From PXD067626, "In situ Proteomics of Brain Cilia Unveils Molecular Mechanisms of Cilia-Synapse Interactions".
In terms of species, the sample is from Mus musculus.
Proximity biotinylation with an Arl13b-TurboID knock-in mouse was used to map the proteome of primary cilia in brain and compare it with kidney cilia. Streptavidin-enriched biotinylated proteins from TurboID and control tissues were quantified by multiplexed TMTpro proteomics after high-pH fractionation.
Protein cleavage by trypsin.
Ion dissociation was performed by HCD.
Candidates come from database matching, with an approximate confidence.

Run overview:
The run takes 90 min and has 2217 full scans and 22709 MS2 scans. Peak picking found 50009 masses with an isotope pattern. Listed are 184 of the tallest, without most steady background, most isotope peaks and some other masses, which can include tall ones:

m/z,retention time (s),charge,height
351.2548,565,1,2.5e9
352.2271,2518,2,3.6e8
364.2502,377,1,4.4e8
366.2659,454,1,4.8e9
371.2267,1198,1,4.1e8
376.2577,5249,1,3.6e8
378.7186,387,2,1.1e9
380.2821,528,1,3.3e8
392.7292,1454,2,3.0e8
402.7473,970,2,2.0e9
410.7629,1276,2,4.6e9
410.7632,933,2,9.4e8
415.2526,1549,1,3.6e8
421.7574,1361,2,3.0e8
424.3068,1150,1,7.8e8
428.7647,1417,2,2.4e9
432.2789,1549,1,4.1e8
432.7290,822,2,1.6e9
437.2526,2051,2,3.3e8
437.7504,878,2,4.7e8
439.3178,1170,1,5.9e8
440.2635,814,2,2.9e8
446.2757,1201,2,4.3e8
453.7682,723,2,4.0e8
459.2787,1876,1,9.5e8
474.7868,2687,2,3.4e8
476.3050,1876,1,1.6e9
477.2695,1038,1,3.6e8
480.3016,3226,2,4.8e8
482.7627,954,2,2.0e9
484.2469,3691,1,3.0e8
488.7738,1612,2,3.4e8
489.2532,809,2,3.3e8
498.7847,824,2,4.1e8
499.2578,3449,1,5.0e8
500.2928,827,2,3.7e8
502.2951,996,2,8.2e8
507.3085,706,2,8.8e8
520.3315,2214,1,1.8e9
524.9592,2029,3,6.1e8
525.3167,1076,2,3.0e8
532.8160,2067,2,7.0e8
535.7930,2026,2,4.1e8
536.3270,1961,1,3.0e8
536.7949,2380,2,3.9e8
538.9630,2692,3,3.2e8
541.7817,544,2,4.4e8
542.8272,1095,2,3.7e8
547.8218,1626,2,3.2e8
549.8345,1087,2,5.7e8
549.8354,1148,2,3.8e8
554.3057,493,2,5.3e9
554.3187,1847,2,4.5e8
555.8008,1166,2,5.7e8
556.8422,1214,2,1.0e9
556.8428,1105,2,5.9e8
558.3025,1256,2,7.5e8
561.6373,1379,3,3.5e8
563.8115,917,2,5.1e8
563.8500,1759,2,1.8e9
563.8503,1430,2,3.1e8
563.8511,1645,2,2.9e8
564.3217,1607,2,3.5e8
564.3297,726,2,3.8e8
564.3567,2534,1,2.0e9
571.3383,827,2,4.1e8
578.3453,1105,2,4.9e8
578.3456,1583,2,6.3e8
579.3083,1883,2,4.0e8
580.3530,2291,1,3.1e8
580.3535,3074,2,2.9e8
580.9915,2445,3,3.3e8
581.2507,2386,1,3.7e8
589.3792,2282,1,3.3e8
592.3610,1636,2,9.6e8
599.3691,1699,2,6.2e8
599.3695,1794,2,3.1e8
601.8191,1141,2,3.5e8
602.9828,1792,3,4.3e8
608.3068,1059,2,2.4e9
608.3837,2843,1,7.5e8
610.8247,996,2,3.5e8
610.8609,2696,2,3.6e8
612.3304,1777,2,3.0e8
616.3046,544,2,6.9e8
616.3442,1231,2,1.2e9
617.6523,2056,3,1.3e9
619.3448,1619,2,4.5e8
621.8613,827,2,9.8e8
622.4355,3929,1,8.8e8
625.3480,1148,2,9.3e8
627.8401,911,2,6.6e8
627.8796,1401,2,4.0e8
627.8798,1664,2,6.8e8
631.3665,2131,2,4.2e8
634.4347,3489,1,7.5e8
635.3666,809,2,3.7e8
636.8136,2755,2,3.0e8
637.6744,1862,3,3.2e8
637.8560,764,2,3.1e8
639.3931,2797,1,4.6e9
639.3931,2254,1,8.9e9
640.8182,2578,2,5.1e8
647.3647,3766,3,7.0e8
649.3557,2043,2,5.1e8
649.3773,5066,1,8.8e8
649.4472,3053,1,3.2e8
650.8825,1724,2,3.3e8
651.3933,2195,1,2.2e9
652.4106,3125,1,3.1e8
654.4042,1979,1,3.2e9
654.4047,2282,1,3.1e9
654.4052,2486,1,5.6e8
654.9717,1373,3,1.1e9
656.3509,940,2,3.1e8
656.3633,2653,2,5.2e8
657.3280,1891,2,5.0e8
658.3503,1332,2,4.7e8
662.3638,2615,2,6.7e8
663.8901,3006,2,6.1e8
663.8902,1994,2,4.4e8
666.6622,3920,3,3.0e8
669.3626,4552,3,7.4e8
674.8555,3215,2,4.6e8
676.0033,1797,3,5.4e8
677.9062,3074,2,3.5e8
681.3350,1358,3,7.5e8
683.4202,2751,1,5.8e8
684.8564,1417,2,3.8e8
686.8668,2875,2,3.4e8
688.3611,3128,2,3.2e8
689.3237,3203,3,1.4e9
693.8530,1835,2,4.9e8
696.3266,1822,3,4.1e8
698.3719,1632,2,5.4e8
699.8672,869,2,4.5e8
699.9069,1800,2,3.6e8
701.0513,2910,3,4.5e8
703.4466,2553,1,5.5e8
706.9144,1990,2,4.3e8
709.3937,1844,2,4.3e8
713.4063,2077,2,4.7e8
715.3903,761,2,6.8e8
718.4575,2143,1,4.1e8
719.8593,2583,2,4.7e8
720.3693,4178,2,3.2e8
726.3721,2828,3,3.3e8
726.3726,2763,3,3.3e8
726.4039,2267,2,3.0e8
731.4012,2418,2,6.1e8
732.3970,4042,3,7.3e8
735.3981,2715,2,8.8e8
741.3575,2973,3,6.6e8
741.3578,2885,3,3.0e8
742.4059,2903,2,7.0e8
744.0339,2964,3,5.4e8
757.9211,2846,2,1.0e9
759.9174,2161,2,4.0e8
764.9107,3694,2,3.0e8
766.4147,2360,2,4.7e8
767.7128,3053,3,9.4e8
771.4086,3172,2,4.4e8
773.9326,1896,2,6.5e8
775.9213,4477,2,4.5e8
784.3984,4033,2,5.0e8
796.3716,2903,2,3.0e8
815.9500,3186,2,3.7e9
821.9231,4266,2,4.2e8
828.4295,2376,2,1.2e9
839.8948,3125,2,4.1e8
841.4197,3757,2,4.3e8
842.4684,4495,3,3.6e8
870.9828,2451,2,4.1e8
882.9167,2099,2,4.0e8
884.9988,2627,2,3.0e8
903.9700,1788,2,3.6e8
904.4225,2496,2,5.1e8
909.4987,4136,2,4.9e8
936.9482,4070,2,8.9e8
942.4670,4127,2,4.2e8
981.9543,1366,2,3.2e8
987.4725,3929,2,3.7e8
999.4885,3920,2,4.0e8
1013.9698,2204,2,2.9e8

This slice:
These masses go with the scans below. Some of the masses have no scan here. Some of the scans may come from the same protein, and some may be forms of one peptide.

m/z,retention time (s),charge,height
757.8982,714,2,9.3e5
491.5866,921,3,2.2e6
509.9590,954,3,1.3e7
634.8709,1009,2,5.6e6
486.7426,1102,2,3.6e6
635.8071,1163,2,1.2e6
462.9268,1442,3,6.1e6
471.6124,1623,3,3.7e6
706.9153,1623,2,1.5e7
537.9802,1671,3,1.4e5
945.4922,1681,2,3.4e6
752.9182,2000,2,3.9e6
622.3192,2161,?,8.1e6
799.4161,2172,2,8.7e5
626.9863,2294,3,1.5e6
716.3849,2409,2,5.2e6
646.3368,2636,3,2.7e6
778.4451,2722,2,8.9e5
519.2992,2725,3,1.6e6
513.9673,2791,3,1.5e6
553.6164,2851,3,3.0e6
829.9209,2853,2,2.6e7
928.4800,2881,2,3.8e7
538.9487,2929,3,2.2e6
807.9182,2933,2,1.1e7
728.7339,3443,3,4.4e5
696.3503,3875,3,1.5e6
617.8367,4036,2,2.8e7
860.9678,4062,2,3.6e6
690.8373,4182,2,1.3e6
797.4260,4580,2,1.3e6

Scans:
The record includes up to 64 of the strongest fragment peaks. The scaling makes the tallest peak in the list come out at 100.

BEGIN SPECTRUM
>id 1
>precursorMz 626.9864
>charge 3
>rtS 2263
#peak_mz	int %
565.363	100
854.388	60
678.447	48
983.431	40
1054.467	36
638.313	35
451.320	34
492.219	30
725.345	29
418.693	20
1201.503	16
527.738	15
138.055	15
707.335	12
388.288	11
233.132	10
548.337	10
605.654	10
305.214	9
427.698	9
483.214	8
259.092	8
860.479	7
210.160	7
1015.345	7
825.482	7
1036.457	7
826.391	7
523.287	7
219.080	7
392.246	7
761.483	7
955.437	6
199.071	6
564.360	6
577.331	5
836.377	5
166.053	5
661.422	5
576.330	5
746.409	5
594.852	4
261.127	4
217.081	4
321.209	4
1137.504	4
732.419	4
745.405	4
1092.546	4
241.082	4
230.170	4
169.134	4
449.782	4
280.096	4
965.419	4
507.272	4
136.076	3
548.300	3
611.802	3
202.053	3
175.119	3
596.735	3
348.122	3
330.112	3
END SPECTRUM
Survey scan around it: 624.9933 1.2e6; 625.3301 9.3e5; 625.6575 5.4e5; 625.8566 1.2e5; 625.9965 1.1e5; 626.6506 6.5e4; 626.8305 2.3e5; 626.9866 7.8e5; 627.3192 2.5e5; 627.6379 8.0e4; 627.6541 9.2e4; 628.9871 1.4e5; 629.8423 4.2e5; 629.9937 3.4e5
Peptide call: (+304.21)-SMDSEEAM(+15.99)INK(+304.21)
Assignment confidence: 0.99
Annotated peaks: 199.071 -> int(SE-H2O), 217.081 -> int(SE), 219.080 -> int(AM(+15.99)), 233.132 -> int(M(+15.99)I-CO), 241.082 -> int(EE-H2O), 259.092 -> int(EE), 261.127 -> int(M(+15.99)I), 305.214 -> intact tag, 330.112 -> int(EAM(+15.99)-H2O), 348.122 -> int(EAM(+15.99)), 392.246 -> b1, 451.320 -> y1, 523.287 -> b2, 548.337 -> y2-NH3, 565.363 -> y2, 605.654 -> parent-CH4SO^3, 638.313 -> b3, 661.422 -> y3-NH3, 678.447 -> y3, 707.335 -> b4-H2O, 725.345 -> b4, 761.483 -> y4-CH4SO, 825.482 -> y4, 826.391 -> a5, 836.377 -> b5-H2O, 854.388 -> b5, 955.437 -> a6, 965.419 -> b6-H2O, 983.431 -> b6, 1036.457 -> b7-H2O, 1054.467 -> b7, 1137.504 -> b8-CH4SO, 1201.503 -> b8

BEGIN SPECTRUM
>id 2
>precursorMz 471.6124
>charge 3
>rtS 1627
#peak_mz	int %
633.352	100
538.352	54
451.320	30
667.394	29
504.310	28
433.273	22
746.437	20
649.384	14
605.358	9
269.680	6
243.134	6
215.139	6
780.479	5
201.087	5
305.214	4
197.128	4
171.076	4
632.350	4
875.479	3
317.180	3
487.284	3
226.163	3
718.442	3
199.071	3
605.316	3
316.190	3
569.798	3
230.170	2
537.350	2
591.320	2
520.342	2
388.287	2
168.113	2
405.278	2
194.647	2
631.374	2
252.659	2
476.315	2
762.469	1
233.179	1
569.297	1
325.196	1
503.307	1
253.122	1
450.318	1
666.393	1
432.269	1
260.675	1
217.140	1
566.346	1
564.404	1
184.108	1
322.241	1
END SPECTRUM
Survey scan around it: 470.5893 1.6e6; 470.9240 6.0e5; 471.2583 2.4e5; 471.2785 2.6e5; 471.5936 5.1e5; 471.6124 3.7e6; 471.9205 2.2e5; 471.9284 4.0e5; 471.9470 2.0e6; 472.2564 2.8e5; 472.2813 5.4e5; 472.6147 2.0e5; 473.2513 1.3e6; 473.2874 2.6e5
Peptide call: (+304.21)-QAEIESK(+304.21)
Assignment confidence: 0.99
Annotated peaks: 201.087 -> int(AE), 215.139 -> int(EI-CO), 226.163 -> y1^2, 243.134 -> int(EI), 260.675 -> y2-H2O^2, 269.680 -> y2^2, 305.214 -> intact tag, 325.196 -> y3-H2O^2, 405.278 -> a1, 433.273 -> b1, 451.320 -> y1, 476.315 -> a2, 487.284 -> b2-NH3, 504.310 -> b2, 520.342 -> y2-H2O, 538.352 -> y2, 605.358 -> a3, 633.352 -> b3, 649.384 -> y3-H2O, 667.394 -> y3, 718.442 -> a4, 746.437 -> b4, 762.469 -> y4-H2O, 780.479 -> y4, 875.479 -> b5

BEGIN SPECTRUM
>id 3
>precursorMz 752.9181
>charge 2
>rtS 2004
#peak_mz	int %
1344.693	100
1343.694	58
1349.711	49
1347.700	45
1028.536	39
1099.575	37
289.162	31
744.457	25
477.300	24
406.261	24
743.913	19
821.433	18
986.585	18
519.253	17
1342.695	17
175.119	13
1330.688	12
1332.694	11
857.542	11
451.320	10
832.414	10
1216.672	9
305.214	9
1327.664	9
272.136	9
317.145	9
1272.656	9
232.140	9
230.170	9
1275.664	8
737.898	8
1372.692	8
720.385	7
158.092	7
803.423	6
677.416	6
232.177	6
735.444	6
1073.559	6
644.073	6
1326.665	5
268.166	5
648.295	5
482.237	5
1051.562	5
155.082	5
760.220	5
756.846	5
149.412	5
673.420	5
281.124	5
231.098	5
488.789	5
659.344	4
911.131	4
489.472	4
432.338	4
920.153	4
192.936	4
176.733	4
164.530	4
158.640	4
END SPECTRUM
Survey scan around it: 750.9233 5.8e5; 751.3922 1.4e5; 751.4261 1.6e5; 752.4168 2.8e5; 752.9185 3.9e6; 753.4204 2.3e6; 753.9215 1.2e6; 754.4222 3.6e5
Peptide call: (+304.21)-TAPVALETENR
Assignment confidence: 0.99
Annotated peaks: 158.092 -> y1-NH3, 175.119 -> y1, 268.166 -> int(APV), 272.136 -> y2-NH3, 289.162 -> y2, 305.214 -> intact tag, 406.261 -> b1, 477.300 -> b2, 519.253 -> y4, 648.295 -> y5, 673.420 -> b4, 743.913 -> parent-H2O^2, 744.457 -> b5, 832.414 -> y7, 857.542 -> b6, 986.585 -> b7, 1028.536 -> y9, 1099.575 -> y10, 1216.672 -> b9

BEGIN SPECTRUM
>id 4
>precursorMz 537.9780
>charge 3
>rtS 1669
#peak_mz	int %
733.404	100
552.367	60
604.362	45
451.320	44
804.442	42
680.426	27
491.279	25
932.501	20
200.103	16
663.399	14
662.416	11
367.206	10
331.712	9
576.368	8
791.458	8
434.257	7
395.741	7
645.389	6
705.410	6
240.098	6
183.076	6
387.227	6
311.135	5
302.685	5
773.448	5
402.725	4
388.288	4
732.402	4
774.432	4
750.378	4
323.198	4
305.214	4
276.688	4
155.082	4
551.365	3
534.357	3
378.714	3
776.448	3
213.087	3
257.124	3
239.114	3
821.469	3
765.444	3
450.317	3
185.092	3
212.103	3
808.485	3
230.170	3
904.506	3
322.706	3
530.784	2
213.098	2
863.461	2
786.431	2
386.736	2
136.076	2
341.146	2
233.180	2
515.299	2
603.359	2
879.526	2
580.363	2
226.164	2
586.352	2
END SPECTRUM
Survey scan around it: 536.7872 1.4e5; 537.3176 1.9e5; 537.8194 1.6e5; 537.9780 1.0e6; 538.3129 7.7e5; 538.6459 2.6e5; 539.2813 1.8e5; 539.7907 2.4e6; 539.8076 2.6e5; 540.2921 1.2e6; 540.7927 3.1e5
Peptide call: (+304.21)-EGLEAQQTK(+304.21)
Assignment confidence: 0.99
Annotated peaks: 200.103 -> int(AQ), 226.164 -> y1^2, 257.124 -> int(QQ), 276.688 -> y2^2, 305.214 -> intact tag, 331.712 -> y3-H2O^2, 395.741 -> y4-H2O^2, 434.257 -> b1, 451.320 -> y1, 491.279 -> b2, 534.357 -> y2-H2O, 552.367 -> y2, 576.368 -> a3, 586.352 -> b3-H2O, 604.362 -> b3, 662.416 -> y3-H2O, 663.399 -> y3-NH3, 680.426 -> y3, 705.410 -> a4, 733.404 -> b4, 776.448 -> a5, 786.431 -> b5-H2O, 791.458 -> y4-NH3, 804.442 -> b5, 808.485 -> y4, 879.526 -> y5, 904.506 -> a6, 932.501 -> b6

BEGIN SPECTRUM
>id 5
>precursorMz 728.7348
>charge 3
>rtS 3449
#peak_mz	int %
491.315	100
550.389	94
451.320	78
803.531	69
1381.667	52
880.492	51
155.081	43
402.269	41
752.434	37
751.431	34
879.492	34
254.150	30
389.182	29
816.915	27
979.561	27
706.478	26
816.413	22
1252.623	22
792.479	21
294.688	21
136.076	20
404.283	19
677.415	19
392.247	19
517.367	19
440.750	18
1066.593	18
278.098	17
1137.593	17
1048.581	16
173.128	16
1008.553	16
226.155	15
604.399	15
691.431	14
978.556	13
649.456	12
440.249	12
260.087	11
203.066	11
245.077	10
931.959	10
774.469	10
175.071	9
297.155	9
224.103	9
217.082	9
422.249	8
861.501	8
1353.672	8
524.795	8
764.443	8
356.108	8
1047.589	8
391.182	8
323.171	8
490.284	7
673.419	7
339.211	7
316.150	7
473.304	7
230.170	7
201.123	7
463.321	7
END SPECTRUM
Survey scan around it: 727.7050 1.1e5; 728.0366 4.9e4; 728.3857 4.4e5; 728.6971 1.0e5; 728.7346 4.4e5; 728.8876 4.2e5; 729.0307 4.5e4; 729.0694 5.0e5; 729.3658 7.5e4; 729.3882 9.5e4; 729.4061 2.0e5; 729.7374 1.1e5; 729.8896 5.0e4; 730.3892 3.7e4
Peptide call: (+304.21)-VLSSTSEEDEPGVVK(+304.21)
Assignment confidence: 0.99
Annotated peaks: 155.081 -> int(PG), 173.128 -> int(LS-CO), 175.071 -> int(SS), 201.123 -> int(LS), 217.082 -> int(SE), 245.077 -> int(ED), 254.150 -> int(PGV), 402.269 -> y5^2, 404.283 -> b1, 451.320 -> y1, 517.367 -> b2, 550.389 -> y2, 604.399 -> b3, 649.456 -> y3, 673.419 -> b4-H2O, 691.431 -> b4, 706.478 -> y4, 774.469 -> b5-H2O, 792.479 -> b5, 803.531 -> y5, 861.501 -> b6-H2O, 1008.553 -> b7, 1137.593 -> b8, 1252.623 -> b9, 1353.672 -> a10, 1381.667 -> b10

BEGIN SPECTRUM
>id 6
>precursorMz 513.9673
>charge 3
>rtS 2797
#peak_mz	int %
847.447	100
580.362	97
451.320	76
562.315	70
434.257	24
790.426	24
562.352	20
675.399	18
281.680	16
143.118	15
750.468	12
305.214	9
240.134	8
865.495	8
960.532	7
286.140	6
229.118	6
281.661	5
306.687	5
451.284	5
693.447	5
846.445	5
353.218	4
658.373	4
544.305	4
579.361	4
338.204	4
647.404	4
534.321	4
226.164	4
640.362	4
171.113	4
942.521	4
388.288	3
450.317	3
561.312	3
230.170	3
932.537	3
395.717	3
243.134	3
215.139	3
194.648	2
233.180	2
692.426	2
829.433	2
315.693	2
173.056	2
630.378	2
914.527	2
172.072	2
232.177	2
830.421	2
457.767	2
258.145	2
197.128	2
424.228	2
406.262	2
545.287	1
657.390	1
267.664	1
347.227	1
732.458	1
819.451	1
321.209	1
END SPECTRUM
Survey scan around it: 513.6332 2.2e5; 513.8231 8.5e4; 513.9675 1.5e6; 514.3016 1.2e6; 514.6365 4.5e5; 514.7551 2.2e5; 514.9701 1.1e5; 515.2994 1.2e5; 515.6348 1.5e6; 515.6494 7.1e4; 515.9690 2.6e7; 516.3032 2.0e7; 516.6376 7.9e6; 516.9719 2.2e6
Peptide call: (+304.21)-EQLDGLEK(+304.21)
Assignment confidence: 0.99
Annotated peaks: 143.118 -> int(GL-CO), 171.113 -> int(GL), 173.056 -> int(DG), 215.139 -> int(LE-CO), 226.164 -> y1^2, 229.118 -> int(LD), 243.134 -> int(LE), 281.680 -> y2-H2O^2, 286.140 -> int(LDG), 305.214 -> intact tag, 347.227 -> y3^2, 406.262 -> a1, 434.257 -> b1, 451.320 -> y1, 534.321 -> a2, 544.305 -> b2-H2O, 545.287 -> b2-NH3, 562.315 -> b2, 562.352 -> y2-H2O, 580.362 -> y2, 647.404 -> a3, 657.390 -> b3-H2O, 658.373 -> b3-NH3, 675.399 -> b3, 693.447 -> y3, 732.458 -> y4-H2O, 750.468 -> y4, 790.426 -> b4, 819.451 -> a5, 829.433 -> b5-H2O, 830.421 -> b5-NH3, 847.447 -> b5, 865.495 -> y5, 932.537 -> a6, 942.521 -> b6-H2O, 960.532 -> b6

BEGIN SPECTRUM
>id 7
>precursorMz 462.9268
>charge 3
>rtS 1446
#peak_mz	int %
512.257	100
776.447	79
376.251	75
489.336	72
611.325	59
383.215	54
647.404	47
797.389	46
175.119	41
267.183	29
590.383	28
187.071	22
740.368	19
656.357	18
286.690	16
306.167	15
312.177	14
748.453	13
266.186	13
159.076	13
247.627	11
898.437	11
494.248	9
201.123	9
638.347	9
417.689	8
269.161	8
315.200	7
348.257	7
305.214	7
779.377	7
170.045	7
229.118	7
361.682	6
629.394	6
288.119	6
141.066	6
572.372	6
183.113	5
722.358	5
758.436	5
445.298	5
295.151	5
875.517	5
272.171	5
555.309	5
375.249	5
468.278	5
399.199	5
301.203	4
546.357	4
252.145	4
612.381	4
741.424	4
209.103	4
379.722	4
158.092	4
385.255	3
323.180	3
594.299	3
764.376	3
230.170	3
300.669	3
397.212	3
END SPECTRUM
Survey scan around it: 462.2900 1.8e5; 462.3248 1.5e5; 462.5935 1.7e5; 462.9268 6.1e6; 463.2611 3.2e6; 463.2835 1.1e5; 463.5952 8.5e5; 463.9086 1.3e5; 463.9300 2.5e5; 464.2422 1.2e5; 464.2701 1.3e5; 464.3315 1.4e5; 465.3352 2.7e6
Peptide call: (+304.21)-ALTGEVEAHR
Assignment confidence: 0.99
Annotated peaks: 141.066 -> int(TG-H2O), 158.092 -> y1-NH3, 159.076 -> int(TG), 175.119 -> y1, 187.071 -> int(GE), 201.123 -> int(EV-CO), 209.103 -> int(AH), 229.118 -> int(EV), 247.627 -> y4-H2O^2, 288.119 -> int(TGE), 295.151 -> y2-NH3, 305.214 -> intact tag, 306.167 -> y5^2, 312.177 -> y2, 348.257 -> a1, 361.682 -> y6-H2O^2, 376.251 -> b1, 383.215 -> y3, 399.199 -> y7^2, 489.336 -> b2, 494.248 -> y4-H2O, 512.257 -> y4, 572.372 -> b3-H2O, 590.383 -> b3, 594.299 -> y5-NH3, 611.325 -> y5, 629.394 -> b4-H2O, 647.404 -> b4, 722.358 -> y6-H2O, 740.368 -> y6, 748.453 -> a5, 758.436 -> b5-H2O, 776.447 -> b5, 779.377 -> y7-H2O, 797.389 -> y7, 875.517 -> b6, 898.437 -> y8

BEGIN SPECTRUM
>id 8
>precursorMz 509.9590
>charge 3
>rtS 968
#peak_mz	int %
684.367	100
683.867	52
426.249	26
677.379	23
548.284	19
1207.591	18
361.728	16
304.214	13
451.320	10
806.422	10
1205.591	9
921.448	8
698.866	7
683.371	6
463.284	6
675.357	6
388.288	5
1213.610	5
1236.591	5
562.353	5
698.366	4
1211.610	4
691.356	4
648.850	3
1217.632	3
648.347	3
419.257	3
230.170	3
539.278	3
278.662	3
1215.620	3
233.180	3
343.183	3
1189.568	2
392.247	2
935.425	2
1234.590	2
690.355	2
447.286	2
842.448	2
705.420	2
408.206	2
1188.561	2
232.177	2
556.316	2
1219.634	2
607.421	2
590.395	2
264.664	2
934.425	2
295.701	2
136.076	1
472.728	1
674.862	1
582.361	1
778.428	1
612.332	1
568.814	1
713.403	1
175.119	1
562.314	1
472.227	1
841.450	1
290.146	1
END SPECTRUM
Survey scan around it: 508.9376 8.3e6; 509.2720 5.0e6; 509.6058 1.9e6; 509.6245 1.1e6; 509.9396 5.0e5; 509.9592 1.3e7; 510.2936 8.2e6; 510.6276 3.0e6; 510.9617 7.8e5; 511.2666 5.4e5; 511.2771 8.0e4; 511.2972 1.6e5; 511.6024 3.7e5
Peptide call: (+304.21)-SAVDEDRK(+304.21)
Assignment confidence: 0.99
Annotated peaks: 295.701 -> y2-NH3^2, 304.214 -> y2^2, 361.728 -> y3^2, 392.247 -> b1, 426.249 -> y4^2, 451.320 -> y1, 463.284 -> b2, 539.278 -> b7^2, 562.353 -> b3, 568.814 -> y7^2, 590.395 -> y2-NH3, 607.421 -> y2, 677.379 -> b4, 705.420 -> y3-NH3, 778.428 -> a5, 806.422 -> b5, 921.448 -> b6

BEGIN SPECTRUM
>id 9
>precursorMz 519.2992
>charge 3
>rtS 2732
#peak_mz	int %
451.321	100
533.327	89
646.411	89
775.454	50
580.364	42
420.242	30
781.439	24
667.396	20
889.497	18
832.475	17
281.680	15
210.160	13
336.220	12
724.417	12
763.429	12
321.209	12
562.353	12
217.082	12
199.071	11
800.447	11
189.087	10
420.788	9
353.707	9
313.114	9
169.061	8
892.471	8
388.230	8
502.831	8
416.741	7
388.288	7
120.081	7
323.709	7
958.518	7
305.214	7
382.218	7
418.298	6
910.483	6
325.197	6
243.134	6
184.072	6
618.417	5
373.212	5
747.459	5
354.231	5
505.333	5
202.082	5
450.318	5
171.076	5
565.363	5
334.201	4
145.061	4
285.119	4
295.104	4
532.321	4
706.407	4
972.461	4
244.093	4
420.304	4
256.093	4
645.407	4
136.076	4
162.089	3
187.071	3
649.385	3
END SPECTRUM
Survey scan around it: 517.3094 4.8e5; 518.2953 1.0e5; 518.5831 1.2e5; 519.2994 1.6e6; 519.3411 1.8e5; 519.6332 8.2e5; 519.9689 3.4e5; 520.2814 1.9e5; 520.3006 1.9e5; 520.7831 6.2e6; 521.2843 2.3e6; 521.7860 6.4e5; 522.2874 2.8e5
Peptide call: (+304.21)-DILEGGSEK(+304.21)
Assignment confidence: 0.99
Annotated peaks: 145.061 -> int(GS), 169.061 -> int(EG-H2O), 184.072 -> int(GGS-H2O), 187.071 -> int(EG), 189.087 -> int(SE-CO), 199.071 -> int(SE-H2O), 202.082 -> int(GGS), 217.082 -> int(SE), 243.134 -> int(LE), 244.093 -> int(EGG), 281.680 -> y2-H2O^2, 305.214 -> intact tag, 325.197 -> y3-H2O^2, 334.201 -> y3^2, 353.707 -> y4-H2O^2, 382.218 -> y5-H2O^2, 420.242 -> b1, 451.321 -> y1, 505.333 -> a2, 533.327 -> b2, 562.353 -> y2-H2O, 580.364 -> y2, 618.417 -> a3, 646.411 -> b3, 649.385 -> y3-H2O, 667.396 -> y3, 706.407 -> y4-H2O, 724.417 -> y4, 747.459 -> a4, 763.429 -> y5-H2O, 775.454 -> b4, 781.439 -> y5, 832.475 -> b5, 889.497 -> b6, 892.471 -> y6-H2O, 910.483 -> y6, 958.518 -> b7-H2O

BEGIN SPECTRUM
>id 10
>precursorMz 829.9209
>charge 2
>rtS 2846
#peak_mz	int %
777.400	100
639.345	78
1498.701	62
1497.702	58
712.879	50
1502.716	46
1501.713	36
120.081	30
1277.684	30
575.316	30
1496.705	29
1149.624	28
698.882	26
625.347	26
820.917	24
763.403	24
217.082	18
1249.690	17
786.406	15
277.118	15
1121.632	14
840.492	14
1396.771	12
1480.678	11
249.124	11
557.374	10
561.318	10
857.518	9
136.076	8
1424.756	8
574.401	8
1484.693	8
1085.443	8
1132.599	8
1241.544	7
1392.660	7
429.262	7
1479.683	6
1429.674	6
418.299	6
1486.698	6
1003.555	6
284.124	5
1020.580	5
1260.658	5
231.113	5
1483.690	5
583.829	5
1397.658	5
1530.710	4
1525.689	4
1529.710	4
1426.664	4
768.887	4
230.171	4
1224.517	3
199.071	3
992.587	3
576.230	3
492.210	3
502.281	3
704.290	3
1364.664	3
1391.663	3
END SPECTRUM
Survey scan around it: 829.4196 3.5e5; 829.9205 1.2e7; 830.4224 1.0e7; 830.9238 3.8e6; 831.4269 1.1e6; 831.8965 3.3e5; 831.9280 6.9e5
Peptide call: (+304.21)-IRPGEYEQFES
Assignment confidence: 0.99
Annotated peaks: 120.081 -> F immonium, 136.076 -> Y immonium, 217.082 -> y2-H2O, 249.124 -> int(FE-CO), 277.118 -> int(FE), 284.124 -> int(PGE), 418.299 -> b1, 429.262 -> b5^2, 492.210 -> y4-H2O, 502.281 -> b6-NH3^2, 557.374 -> b2-NH3, 574.401 -> b2, 575.316 -> b7^2, 576.230 -> int(PGEYE), 639.345 -> b8^2, 704.290 -> int(PGEYEQ), 712.879 -> b9^2, 768.887 -> b10-NH3^2, 777.400 -> b10^2, 820.917 -> parent-H2O^2, 840.492 -> b5-NH3, 857.518 -> b5, 992.587 -> a6, 1003.555 -> b6-NH3, 1020.580 -> b6, 1085.443 -> y9, 1121.632 -> a7, 1132.599 -> b7-NH3, 1149.624 -> b7, 1224.517 -> y10-NH3, 1241.544 -> y10, 1249.690 -> a8, 1260.658 -> b8-NH3, 1277.684 -> b8, 1424.756 -> b9

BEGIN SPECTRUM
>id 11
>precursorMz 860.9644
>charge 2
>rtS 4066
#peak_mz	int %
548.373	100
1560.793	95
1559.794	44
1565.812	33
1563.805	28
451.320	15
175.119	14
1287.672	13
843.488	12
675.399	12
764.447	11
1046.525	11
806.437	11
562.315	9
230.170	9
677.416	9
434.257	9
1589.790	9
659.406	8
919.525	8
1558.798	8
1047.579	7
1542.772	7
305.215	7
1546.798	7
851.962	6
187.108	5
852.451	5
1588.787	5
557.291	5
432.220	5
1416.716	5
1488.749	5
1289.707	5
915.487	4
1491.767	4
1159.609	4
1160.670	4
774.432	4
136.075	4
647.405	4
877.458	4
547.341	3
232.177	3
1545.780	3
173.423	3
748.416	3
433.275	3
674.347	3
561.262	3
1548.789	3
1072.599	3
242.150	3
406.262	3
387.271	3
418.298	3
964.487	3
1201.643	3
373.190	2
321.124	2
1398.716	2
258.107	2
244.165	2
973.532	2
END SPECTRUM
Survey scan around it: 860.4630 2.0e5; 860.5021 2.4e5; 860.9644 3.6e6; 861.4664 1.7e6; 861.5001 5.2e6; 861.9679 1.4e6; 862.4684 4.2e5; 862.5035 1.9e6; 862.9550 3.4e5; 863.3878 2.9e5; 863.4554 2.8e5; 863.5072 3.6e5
Peptide call: (+304.21)-EQIMLQIEQER
Assignment confidence: 0.99
Annotated peaks: 175.119 -> y1, 305.215 -> intact tag, 373.190 -> int(QIM), 406.262 -> a1, 432.220 -> y3, 434.257 -> b1, 561.262 -> y4, 562.315 -> b2, 647.405 -> a3, 674.347 -> y5, 675.399 -> b3, 806.437 -> b4, 851.962 -> parent-H2O^2, 852.451 -> parent-NH3^2, 915.487 -> y7, 919.525 -> b5, 1046.525 -> y8, 1047.579 -> b6, 1159.609 -> y9, 1160.670 -> b7, 1287.672 -> y10, 1289.707 -> b8, 1546.798 -> b10

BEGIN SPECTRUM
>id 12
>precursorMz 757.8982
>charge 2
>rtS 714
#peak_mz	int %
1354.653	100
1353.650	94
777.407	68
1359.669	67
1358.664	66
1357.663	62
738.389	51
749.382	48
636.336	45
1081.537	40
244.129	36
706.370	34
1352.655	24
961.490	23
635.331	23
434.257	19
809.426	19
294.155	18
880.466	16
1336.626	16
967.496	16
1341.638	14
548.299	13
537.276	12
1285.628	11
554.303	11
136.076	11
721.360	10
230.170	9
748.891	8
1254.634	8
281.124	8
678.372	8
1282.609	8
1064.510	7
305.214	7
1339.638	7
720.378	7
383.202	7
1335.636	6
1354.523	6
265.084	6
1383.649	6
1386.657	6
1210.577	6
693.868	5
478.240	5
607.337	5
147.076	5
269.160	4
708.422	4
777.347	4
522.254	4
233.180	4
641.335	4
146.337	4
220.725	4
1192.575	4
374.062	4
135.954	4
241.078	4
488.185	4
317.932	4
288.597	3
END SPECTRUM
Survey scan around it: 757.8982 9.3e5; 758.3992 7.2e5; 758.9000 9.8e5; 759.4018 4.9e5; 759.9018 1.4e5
Peptide call: (+304.21)-ENSAAPSPGRPQ
Assignment confidence: 0.99
Annotated peaks: 147.076 -> y1, 244.129 -> y2, 305.214 -> intact tag, 383.202 -> y3-NH3, 434.257 -> b1, 537.276 -> y5-NH3, 548.299 -> b2, 554.303 -> y5, 607.337 -> a3, 635.331 -> b3, 636.336 -> b10^2, 641.335 -> y6, 678.372 -> a4, 706.370 -> b4, 720.378 -> y7-H2O, 721.360 -> y7-NH3, 738.389 -> y7, 748.891 -> parent-H2O^2, 749.382 -> parent-NH3^2, 777.407 -> b5, 809.426 -> y8, 880.466 -> y9, 961.490 -> b7, 967.496 -> y10, 1064.510 -> y11-NH3, 1081.537 -> y11, 1254.634 -> b10-NH3

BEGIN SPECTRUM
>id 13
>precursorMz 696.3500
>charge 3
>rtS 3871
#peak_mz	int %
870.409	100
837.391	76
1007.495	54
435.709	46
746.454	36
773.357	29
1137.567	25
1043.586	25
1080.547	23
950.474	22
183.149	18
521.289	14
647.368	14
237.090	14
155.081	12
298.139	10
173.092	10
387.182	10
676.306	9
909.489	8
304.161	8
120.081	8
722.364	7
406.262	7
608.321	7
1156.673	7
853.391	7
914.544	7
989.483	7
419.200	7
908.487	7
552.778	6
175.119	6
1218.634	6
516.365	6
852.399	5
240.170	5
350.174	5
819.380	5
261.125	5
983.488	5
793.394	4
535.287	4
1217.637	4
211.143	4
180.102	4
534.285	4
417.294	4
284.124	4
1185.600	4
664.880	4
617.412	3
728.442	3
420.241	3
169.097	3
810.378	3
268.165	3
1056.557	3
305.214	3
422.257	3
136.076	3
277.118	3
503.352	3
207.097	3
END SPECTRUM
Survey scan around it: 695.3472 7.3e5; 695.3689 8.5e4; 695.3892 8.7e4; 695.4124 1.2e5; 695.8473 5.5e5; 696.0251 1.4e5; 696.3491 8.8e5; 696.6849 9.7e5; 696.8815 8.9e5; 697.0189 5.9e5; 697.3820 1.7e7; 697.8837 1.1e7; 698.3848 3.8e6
Peptide call: (+304.21)-TDSNDLGPLPPGWEER
Assignment confidence: 0.99
Annotated peaks: 155.081 -> int(GP), 175.119 -> y1, 183.149 -> int(PL-CO), 211.143 -> int(PL), 268.165 -> int(LGP), 304.161 -> y2, 305.214 -> intact tag, 387.182 -> y6^2, 406.262 -> b1, 435.709 -> y7^2, 521.289 -> b2, 608.321 -> b3, 676.306 -> y5, 722.364 -> b4, 773.357 -> y6, 819.380 -> b5-H2O, 837.391 -> b5, 852.399 -> y7-H2O, 853.391 -> y7-NH3, 870.409 -> y7, 950.474 -> b6, 983.488 -> y8, 989.483 -> b7-H2O, 1007.495 -> b7, 1080.547 -> y9, 1137.567 -> y10, 1217.637 -> b9, 1218.634 -> b9+i

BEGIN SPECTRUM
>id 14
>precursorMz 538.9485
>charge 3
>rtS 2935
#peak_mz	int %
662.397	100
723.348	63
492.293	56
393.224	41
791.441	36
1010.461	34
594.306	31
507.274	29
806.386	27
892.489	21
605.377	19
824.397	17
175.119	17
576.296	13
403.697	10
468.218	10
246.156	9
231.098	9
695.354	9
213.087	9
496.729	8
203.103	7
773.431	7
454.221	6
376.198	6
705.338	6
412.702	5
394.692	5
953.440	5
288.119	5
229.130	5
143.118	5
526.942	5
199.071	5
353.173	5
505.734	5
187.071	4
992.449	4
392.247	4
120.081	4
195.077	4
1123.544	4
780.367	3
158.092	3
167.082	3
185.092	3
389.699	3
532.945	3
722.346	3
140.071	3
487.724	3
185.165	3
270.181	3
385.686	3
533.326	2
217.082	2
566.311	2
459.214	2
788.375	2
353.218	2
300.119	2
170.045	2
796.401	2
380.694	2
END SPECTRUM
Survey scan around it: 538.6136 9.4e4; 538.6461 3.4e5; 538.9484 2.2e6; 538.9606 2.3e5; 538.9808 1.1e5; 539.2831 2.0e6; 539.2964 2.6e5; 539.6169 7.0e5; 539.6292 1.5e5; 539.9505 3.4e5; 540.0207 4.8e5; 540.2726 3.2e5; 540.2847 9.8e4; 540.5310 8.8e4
Peptide call: (+304.21)-SDSETEGLVFAR
Assignment confidence: 0.99
Annotated peaks: 120.081 -> F immonium, 158.092 -> y1-NH3, 175.119 -> y1, 187.071 -> int(EG), 199.071 -> int(SE-H2O), 203.103 -> int(ET-CO), 213.087 -> int(ET-H2O), 217.082 -> int(SE), 229.130 -> y2-NH3, 231.098 -> int(ET), 246.156 -> y2, 270.181 -> int(GLV), 288.119 -> int(TEG), 376.198 -> y3-NH3, 392.247 -> b1, 393.224 -> y3, 492.293 -> y4, 507.274 -> b2, 532.945 -> parent-H2O^3, 566.311 -> a3, 576.296 -> b3-H2O, 594.306 -> b3, 605.377 -> y5, 662.397 -> y6, 695.354 -> a4, 705.338 -> b4-H2O, 723.348 -> b4, 773.431 -> y7-H2O, 791.441 -> y7, 796.401 -> a5, 806.386 -> b5-H2O, 824.397 -> b5, 892.489 -> y8, 953.440 -> b6, 992.449 -> b7-H2O, 1010.461 -> b7, 1123.544 -> b8

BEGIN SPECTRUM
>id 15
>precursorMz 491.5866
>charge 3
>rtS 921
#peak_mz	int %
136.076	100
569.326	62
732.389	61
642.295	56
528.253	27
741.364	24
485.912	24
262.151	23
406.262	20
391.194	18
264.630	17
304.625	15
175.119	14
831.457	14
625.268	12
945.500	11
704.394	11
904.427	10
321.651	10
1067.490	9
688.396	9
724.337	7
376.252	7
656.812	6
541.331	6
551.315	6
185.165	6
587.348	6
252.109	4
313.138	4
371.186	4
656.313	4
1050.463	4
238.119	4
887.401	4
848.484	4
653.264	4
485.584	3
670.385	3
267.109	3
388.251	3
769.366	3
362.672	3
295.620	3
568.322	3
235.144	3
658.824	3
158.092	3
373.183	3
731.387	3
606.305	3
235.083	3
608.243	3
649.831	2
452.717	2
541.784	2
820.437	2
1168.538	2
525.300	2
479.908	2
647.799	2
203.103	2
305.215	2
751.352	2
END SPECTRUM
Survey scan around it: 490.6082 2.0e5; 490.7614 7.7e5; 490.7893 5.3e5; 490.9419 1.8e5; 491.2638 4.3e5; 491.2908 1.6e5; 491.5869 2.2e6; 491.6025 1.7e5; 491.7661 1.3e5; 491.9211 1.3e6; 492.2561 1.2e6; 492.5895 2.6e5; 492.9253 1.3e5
Peptide call: (+304.21)-TYYVNHESR
Assignment confidence: 0.99
Annotated peaks: 136.076 -> Y immonium, 158.092 -> y1-NH3, 175.119 -> y1, 252.109 -> int(NH), 262.151 -> y2, 264.630 -> y4^2, 267.109 -> int(HE), 305.215 -> intact tag, 313.138 -> y5-NH3^2, 321.651 -> y5^2, 362.672 -> y6-NH3^2, 371.186 -> y6^2, 373.183 -> y3-H2O, 391.194 -> y3, 406.262 -> b1, 452.717 -> y7^2, 485.584 -> parent-H2O^3, 485.912 -> parent-NH3^3, 528.253 -> y4, 541.331 -> a2, 541.784 -> b6^2, 551.315 -> b2-H2O, 569.326 -> b2, 606.305 -> b7^2, 625.268 -> y5-NH3, 642.295 -> y5, 704.394 -> a3, 724.337 -> y6-NH3, 732.389 -> b3, 741.364 -> y6, 831.457 -> b4, 887.401 -> y7-NH3, 904.427 -> y7, 945.500 -> b5, 1050.463 -> y8-NH3, 1067.490 -> y8

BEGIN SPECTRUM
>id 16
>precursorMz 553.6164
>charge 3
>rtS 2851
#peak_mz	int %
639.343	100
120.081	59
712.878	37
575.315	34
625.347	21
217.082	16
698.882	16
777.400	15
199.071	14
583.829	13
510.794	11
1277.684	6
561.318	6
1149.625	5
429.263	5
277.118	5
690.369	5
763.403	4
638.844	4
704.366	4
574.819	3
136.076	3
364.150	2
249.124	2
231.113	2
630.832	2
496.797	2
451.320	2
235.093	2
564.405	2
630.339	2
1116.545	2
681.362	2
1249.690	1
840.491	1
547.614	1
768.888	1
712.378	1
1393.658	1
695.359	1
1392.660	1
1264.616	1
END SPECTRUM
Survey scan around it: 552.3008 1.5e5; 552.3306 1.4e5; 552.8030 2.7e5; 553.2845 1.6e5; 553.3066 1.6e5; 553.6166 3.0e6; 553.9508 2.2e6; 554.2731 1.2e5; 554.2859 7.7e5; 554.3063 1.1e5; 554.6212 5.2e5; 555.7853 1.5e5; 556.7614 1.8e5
Same neutral mass as scan 10, at another charge and at about the same time. Recurring here: that scan's b5^2, b7, b7^2, b8, b8^2, b9^2 and b10^2.
Peptide call: (+304.21)-IRPGEYEQFES
Assignment confidence: 0.99
Annotated peaks: 120.081 -> F immonium, 136.076 -> Y immonium, 217.082 -> y2-H2O, 235.093 -> y2, 249.124 -> int(FE-CO), 277.118 -> int(FE), 364.150 -> y3-H2O, 429.263 -> b5^2, 510.794 -> b6^2, 547.614 -> parent-H2O^3, 575.315 -> b7^2, 630.339 -> b8-H2O^2, 630.832 -> b8-NH3^2, 639.343 -> b8^2, 704.366 -> b9-NH3^2, 712.878 -> b9^2, 768.888 -> b10-NH3^2, 777.400 -> b10^2, 840.491 -> b5-NH3, 1149.625 -> b7, 1249.690 -> a8, 1277.684 -> b8

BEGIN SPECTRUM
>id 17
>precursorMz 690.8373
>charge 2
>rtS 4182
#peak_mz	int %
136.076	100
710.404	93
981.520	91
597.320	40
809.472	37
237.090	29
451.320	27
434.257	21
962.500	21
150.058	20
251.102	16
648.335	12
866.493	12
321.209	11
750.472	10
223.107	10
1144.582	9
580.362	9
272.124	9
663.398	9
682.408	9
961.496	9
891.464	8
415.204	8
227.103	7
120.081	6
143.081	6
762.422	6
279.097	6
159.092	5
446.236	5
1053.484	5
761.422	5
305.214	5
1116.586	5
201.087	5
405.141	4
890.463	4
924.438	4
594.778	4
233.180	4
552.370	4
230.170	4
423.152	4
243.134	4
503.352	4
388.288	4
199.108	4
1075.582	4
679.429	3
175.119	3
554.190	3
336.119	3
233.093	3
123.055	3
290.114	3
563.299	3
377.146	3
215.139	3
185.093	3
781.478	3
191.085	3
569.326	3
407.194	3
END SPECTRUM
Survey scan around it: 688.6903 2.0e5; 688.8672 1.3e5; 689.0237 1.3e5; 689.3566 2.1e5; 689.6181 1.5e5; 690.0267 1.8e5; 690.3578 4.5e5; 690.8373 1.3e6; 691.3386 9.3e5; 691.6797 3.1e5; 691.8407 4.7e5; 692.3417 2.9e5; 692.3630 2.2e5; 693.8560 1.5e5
Peptide call: (+304.21)-EYLVGDYSM
Assignment confidence: 0.99
Annotated peaks: 136.076 -> Y immonium, 150.058 -> y1, 223.107 -> int(YS-CO), 233.093 -> int(YS-H2O), 237.090 -> y2, 251.102 -> int(YS), 272.124 -> int(VGD), 279.097 -> int(DY), 305.214 -> intact tag, 336.119 -> int(GDY), 423.152 -> int(GDYS), 434.257 -> b1, 554.190 -> y5-H2O, 569.326 -> a2, 597.320 -> b2, 682.408 -> a3, 710.404 -> b3, 781.478 -> a4, 809.472 -> b4, 866.493 -> b5, 981.520 -> b6, 1116.586 -> a7, 1144.582 -> b7

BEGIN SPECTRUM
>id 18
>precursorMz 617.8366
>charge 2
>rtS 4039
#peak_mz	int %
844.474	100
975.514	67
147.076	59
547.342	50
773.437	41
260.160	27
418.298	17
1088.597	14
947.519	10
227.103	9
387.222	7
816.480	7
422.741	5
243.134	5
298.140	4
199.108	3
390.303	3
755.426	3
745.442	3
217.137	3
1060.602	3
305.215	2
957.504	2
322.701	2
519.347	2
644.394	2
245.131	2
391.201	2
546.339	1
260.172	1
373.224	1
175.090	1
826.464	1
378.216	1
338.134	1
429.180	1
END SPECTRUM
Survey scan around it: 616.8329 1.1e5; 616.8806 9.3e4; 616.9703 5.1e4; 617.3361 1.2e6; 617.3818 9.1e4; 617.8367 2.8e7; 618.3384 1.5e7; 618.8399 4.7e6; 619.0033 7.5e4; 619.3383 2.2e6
Peptide call: (+304.21)-IEPEAMLQ
Assignment confidence: 0.99
Annotated peaks: 147.076 -> y1, 199.108 -> int(EP-CO), 217.137 -> int(ML-CO), 227.103 -> int(EP), 243.134 -> y2-NH3, 245.131 -> int(ML), 260.160 -> y2, 298.140 -> int(PEA), 305.215 -> intact tag, 390.303 -> a1, 391.201 -> y3, 418.298 -> b1, 429.180 -> int(PEAM), 519.347 -> a2, 547.342 -> b2, 644.394 -> b3, 745.442 -> a4, 755.426 -> b4-H2O, 773.437 -> b4, 816.480 -> a5, 826.464 -> b5-H2O, 844.474 -> b5, 947.519 -> a6, 957.504 -> b6-H2O, 975.514 -> b6, 1060.602 -> a7, 1088.597 -> b7

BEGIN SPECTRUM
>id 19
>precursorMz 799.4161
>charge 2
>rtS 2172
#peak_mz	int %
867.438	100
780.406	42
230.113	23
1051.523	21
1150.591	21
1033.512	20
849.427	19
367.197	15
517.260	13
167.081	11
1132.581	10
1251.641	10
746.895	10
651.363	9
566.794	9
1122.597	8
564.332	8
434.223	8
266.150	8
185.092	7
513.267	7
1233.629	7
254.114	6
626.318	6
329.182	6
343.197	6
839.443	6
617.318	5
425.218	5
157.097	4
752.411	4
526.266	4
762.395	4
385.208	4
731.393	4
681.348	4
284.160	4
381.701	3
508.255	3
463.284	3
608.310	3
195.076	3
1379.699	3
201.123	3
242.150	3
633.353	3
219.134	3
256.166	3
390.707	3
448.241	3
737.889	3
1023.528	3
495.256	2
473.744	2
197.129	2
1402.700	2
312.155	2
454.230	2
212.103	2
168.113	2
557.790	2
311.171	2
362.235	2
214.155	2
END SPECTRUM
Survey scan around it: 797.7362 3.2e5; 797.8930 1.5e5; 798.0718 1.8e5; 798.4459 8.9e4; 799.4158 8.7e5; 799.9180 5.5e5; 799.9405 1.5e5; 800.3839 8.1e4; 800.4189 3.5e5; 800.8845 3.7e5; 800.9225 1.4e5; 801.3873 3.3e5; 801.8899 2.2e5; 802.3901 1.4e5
Peptide call: (+304.21)-GTTSESPSVTQLS
Assignment confidence: 0.99
Annotated peaks: 157.097 -> int(SP-CO), 167.081 -> int(SP-H2O), 185.092 -> int(SP), 201.123 -> y2-H2O, 212.103 -> int(TQ-H2O), 214.155 -> int(QL-CO), 219.134 -> y2, 230.113 -> int(TQ), 242.150 -> int(QL), 266.150 -> int(PSV-H2O), 284.160 -> int(PSV), 329.182 -> y3-H2O, 343.197 -> int(TQL), 362.235 -> b1, 385.208 -> int(PSVT), 448.241 -> y4, 463.284 -> b2, 513.267 -> int(PSVTQ), 564.332 -> b3, 617.318 -> y6-NH3, 633.353 -> b4-H2O, 651.363 -> b4, 731.393 -> y7, 752.411 -> a5, 762.395 -> b5-H2O, 780.406 -> b5, 839.443 -> a6, 849.427 -> b6-H2O, 867.438 -> b6, 1023.528 -> a8, 1033.512 -> b8-H2O, 1051.523 -> b8, 1122.597 -> a9, 1132.581 -> b9-H2O, 1150.591 -> b9, 1233.629 -> b10-H2O, 1251.641 -> b10, 1379.699 -> b11

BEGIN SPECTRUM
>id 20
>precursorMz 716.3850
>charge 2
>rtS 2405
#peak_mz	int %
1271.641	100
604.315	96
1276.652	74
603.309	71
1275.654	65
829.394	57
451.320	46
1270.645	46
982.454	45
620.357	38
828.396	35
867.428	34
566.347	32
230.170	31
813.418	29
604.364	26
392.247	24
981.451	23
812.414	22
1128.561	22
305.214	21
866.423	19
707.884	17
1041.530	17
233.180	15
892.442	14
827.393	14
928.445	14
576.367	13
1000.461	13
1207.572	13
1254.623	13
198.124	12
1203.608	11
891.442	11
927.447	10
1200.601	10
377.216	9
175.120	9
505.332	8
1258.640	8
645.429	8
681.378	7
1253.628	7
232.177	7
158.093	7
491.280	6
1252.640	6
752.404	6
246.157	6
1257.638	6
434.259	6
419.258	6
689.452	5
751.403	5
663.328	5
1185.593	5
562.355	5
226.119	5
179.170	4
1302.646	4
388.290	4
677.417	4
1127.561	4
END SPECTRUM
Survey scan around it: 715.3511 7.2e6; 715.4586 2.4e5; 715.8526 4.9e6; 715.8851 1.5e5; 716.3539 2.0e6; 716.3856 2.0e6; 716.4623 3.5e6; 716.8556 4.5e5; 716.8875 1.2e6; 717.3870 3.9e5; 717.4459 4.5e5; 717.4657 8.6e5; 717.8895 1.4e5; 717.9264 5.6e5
Peptide call: (+304.21)-SLDMDDK(+304.21)
Assignment confidence: 0.99
Annotated peaks: 305.214 -> intact tag, 392.247 -> b1, 451.320 -> y1, 505.332 -> b2, 566.347 -> y2, 620.357 -> b3, 681.378 -> y3, 751.403 -> b4, 812.414 -> y4, 866.423 -> b5, 927.447 -> y5, 981.451 -> b6

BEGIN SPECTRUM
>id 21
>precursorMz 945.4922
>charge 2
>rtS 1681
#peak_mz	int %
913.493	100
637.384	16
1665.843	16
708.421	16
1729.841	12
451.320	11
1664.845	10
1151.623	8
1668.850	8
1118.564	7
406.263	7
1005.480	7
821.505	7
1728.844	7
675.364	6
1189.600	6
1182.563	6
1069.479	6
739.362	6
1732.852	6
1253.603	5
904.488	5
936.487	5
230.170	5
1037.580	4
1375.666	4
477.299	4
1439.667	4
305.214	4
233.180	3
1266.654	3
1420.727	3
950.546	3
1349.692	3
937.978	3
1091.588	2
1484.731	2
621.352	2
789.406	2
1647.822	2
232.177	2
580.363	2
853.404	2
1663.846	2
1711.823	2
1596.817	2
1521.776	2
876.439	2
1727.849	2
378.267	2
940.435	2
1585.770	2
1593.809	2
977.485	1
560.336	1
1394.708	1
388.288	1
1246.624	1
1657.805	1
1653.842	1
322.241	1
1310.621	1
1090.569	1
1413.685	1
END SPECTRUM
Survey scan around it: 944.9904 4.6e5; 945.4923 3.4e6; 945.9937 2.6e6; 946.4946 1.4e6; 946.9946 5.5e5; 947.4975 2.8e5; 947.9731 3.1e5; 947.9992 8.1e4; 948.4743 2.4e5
Peptide call: (+304.21)-TAM(+15.99)DNSEIAGEK(+304.21)
Assignment confidence: 0.99
Annotated peaks: 305.214 -> intact tag, 378.267 -> a1, 406.263 -> b1, 451.320 -> y1, 477.299 -> b2, 560.336 -> b3-CH4SO, 580.363 -> y2, 637.384 -> y3, 675.364 -> b4-CH4SO, 708.421 -> y4, 739.362 -> b4, 789.406 -> b5-CH4SO, 821.505 -> y5, 853.404 -> b5, 876.439 -> b6-CH4SO, 913.493 -> parent-CH4SO^2, 936.487 -> parent-H2O^2, 940.435 -> b6, 950.546 -> y6, 1005.480 -> b7-CH4SO, 1037.580 -> y7, 1069.479 -> b7, 1118.564 -> b8-CH4SO, 1151.623 -> y8, 1182.563 -> b8, 1189.600 -> b9-CH4SO, 1246.624 -> b10-CH4SO, 1253.603 -> b9, 1266.654 -> y9, 1310.621 -> b10, 1349.692 -> y10-CH4SO, 1375.666 -> b11-CH4SO, 1413.685 -> y10, 1420.727 -> y11-CH4SO, 1439.667 -> b11, 1484.731 -> y11

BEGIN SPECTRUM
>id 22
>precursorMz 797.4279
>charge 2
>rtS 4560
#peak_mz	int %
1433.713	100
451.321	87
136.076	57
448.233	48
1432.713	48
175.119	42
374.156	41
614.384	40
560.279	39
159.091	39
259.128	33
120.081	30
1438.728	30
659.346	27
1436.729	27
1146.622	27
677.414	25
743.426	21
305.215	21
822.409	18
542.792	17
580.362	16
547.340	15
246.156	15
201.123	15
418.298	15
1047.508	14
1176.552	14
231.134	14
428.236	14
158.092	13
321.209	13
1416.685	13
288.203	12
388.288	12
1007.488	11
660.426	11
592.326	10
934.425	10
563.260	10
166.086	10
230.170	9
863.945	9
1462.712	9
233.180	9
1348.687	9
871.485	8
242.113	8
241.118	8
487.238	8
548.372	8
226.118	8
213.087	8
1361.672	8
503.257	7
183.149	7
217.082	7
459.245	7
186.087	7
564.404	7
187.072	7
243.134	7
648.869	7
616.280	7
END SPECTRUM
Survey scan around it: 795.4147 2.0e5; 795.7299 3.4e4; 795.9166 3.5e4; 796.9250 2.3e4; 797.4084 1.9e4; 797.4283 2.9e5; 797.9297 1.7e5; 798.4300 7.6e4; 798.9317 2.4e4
Peptide call: (+304.21)-LELLEEDMAAR
Assignment confidence: 0.99
Annotated peaks: 158.092 -> y1-NH3, 175.119 -> y1, 246.156 -> y2, 305.215 -> intact tag, 418.298 -> b1, 448.233 -> y4, 547.340 -> b2, 563.260 -> y5, 660.426 -> b3, 934.425 -> y8, 1047.508 -> y9, 1146.622 -> b7, 1176.552 -> y10, 1348.687 -> b9

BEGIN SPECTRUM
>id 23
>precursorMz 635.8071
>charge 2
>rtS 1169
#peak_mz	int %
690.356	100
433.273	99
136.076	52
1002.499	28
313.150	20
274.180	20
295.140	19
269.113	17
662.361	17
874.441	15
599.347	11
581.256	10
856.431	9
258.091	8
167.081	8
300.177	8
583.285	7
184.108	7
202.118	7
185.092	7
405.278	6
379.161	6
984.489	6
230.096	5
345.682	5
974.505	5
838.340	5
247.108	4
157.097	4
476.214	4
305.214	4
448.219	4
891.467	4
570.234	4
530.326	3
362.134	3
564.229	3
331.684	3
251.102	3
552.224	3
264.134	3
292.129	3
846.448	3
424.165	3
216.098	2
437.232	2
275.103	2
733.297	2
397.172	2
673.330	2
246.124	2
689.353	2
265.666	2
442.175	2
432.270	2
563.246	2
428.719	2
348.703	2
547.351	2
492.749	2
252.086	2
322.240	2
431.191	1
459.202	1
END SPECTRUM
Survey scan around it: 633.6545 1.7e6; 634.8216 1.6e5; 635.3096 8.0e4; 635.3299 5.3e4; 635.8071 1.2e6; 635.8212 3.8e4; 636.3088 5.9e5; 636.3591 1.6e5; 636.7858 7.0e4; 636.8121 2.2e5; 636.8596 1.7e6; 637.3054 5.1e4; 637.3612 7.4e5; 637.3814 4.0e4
Peptide call: (+304.21)-QPC(+57.02)PSQYS
Assignment confidence: 0.98
Annotated peaks: 136.076 -> Y immonium, 157.097 -> int(PS-CO), 167.081 -> int(PS-H2O), 185.092 -> int(PS), 216.098 -> int(SQ), 230.096 -> int(PC(+57.02)-CO), 251.102 -> y2-H2O, 258.091 -> int(PC(+57.02)), 264.134 -> int(QY-CO), 269.113 -> y2, 292.129 -> int(QY), 295.140 -> int(PSQ-H2O), 305.214 -> intact tag, 313.150 -> int(PSQ), 379.161 -> y3-H2O, 397.172 -> y3, 405.278 -> a1, 433.273 -> b1, 442.175 -> int(PC(+57.02)PS), 476.214 -> int(PSQY), 530.326 -> b2, 563.246 -> y5-H2O, 564.229 -> y5-NH3, 570.234 -> int(PC(+57.02)PSQ), 581.256 -> y5, 662.361 -> a3, 673.330 -> b3-NH3, 690.356 -> b3, 733.297 -> int(PC(+57.02)PSQY), 838.340 -> y7, 846.448 -> a5, 856.431 -> b5-H2O, 874.441 -> b5, 974.505 -> a6, 984.489 -> b6-H2O, 1002.499 -> b6

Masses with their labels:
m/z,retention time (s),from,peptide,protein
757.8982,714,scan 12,(+304.21)-ENSAAPSPGRPQ,Palm
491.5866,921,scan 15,(+304.21)-TYYVNHESR,Nedd4
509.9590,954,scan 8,(+304.21)-SAVDEDRK(+304.21),Cul2
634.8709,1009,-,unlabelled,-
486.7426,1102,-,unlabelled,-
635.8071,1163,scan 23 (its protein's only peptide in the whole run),(+304.21)-QPC(+57.02)PSQYS,Bpnt1 (rests on one peptide)
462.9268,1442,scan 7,(+304.21)-ALTGEVEAHR,Sptbn4
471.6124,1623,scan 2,(+304.21)-QAEIESK(+304.21),Palm
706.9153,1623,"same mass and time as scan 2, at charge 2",(+304.21)-QAEIESK(+304.21),Palm
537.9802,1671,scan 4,(+304.21)-EGLEAQQTK(+304.21),Ccdc51
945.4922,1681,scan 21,(+304.21)-TAM(+15.99)DNSEIAGEK(+304.21),Immt
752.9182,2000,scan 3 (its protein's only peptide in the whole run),(+304.21)-TAPVALETENR,Sytl2 (rests on one peptide)
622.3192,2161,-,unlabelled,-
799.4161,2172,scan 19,(+304.21)-GTTSESPSVTQLS,Ncoa7
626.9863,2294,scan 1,(+304.21)-SMDSEEAM(+15.99)INK(+304.21),Cul2
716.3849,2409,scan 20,(+304.21)-SLDMDDK(+304.21),Epb41l1
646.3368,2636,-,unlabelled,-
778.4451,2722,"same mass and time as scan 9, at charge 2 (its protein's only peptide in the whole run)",(+304.21)-DILEGGSEK(+304.21),Syt3 (rests on one peptide)
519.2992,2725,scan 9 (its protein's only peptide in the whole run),(+304.21)-DILEGGSEK(+304.21),Syt3 (rests on one peptide)
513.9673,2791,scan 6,(+304.21)-EQLDGLEK(+304.21),Ccdc51
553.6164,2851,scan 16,(+304.21)-IRPGEYEQFES,Epb41l1
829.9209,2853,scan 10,(+304.21)-IRPGEYEQFES,Epb41l1
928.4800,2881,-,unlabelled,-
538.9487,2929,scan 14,(+304.21)-SDSETEGLVFAR,a variant or close relative of Epb41l1
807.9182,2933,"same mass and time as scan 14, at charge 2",(+304.21)-SDSETEGLVFAR,a variant or close relative of Epb41l1
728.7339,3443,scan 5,(+304.21)-VLSSTSEEDEPGVVK(+304.21),Ncoa7
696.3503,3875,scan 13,(+304.21)-TDSNDLGPLPPGWEER,Nedd4
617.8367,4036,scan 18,(+304.21)-IEPEAMLQ,Epb41l1
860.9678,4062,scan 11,(+304.21)-EQIMLQIEQER,Map7d2
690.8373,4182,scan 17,(+304.21)-EYLVGDYSM,Arfgef3
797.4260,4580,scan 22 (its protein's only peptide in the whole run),(+304.21)-LELLEEDMAAR,Nbeal1 (rests on one peptide)

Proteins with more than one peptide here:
- Scans 1 and 8: 2 peptides of Cullin-2 (Cul2, Q9D4H8). These scans cover residues 450-460 and 670-677 of its 745 residues.
- Scans 2 and 12: 2 peptides of Paralemmin-1 (Palm, Q9Z0P4). These scans cover residues 25-31 and 110-121 of its 383 residues.
- Scans 4 and 6: 2 peptides of Mitochondrial potassium channel (Ccdc51, Q3URS9). These scans cover residues 118-126 and 317-324 of its 406 residues.
- Scans 5 and 19: 2 peptides of Nuclear receptor coactivator 7 (Ncoa7, Q6DFV7). These scans cover residues 209-223 and 384-396 of its 943 residues.
- Scans 10, 14, 16, 18 and 20: 4 peptides of Band 4.1-like protein 1 (Epb41l1, Q9Z2H5) or of its close relatives.
- Scans 13 and 15: 2 peptides of E3 ubiquitin-protein ligase NEDD4 (Nedd4, P46935). These scans cover residues 265-273 and 454-469 of its 887 residues.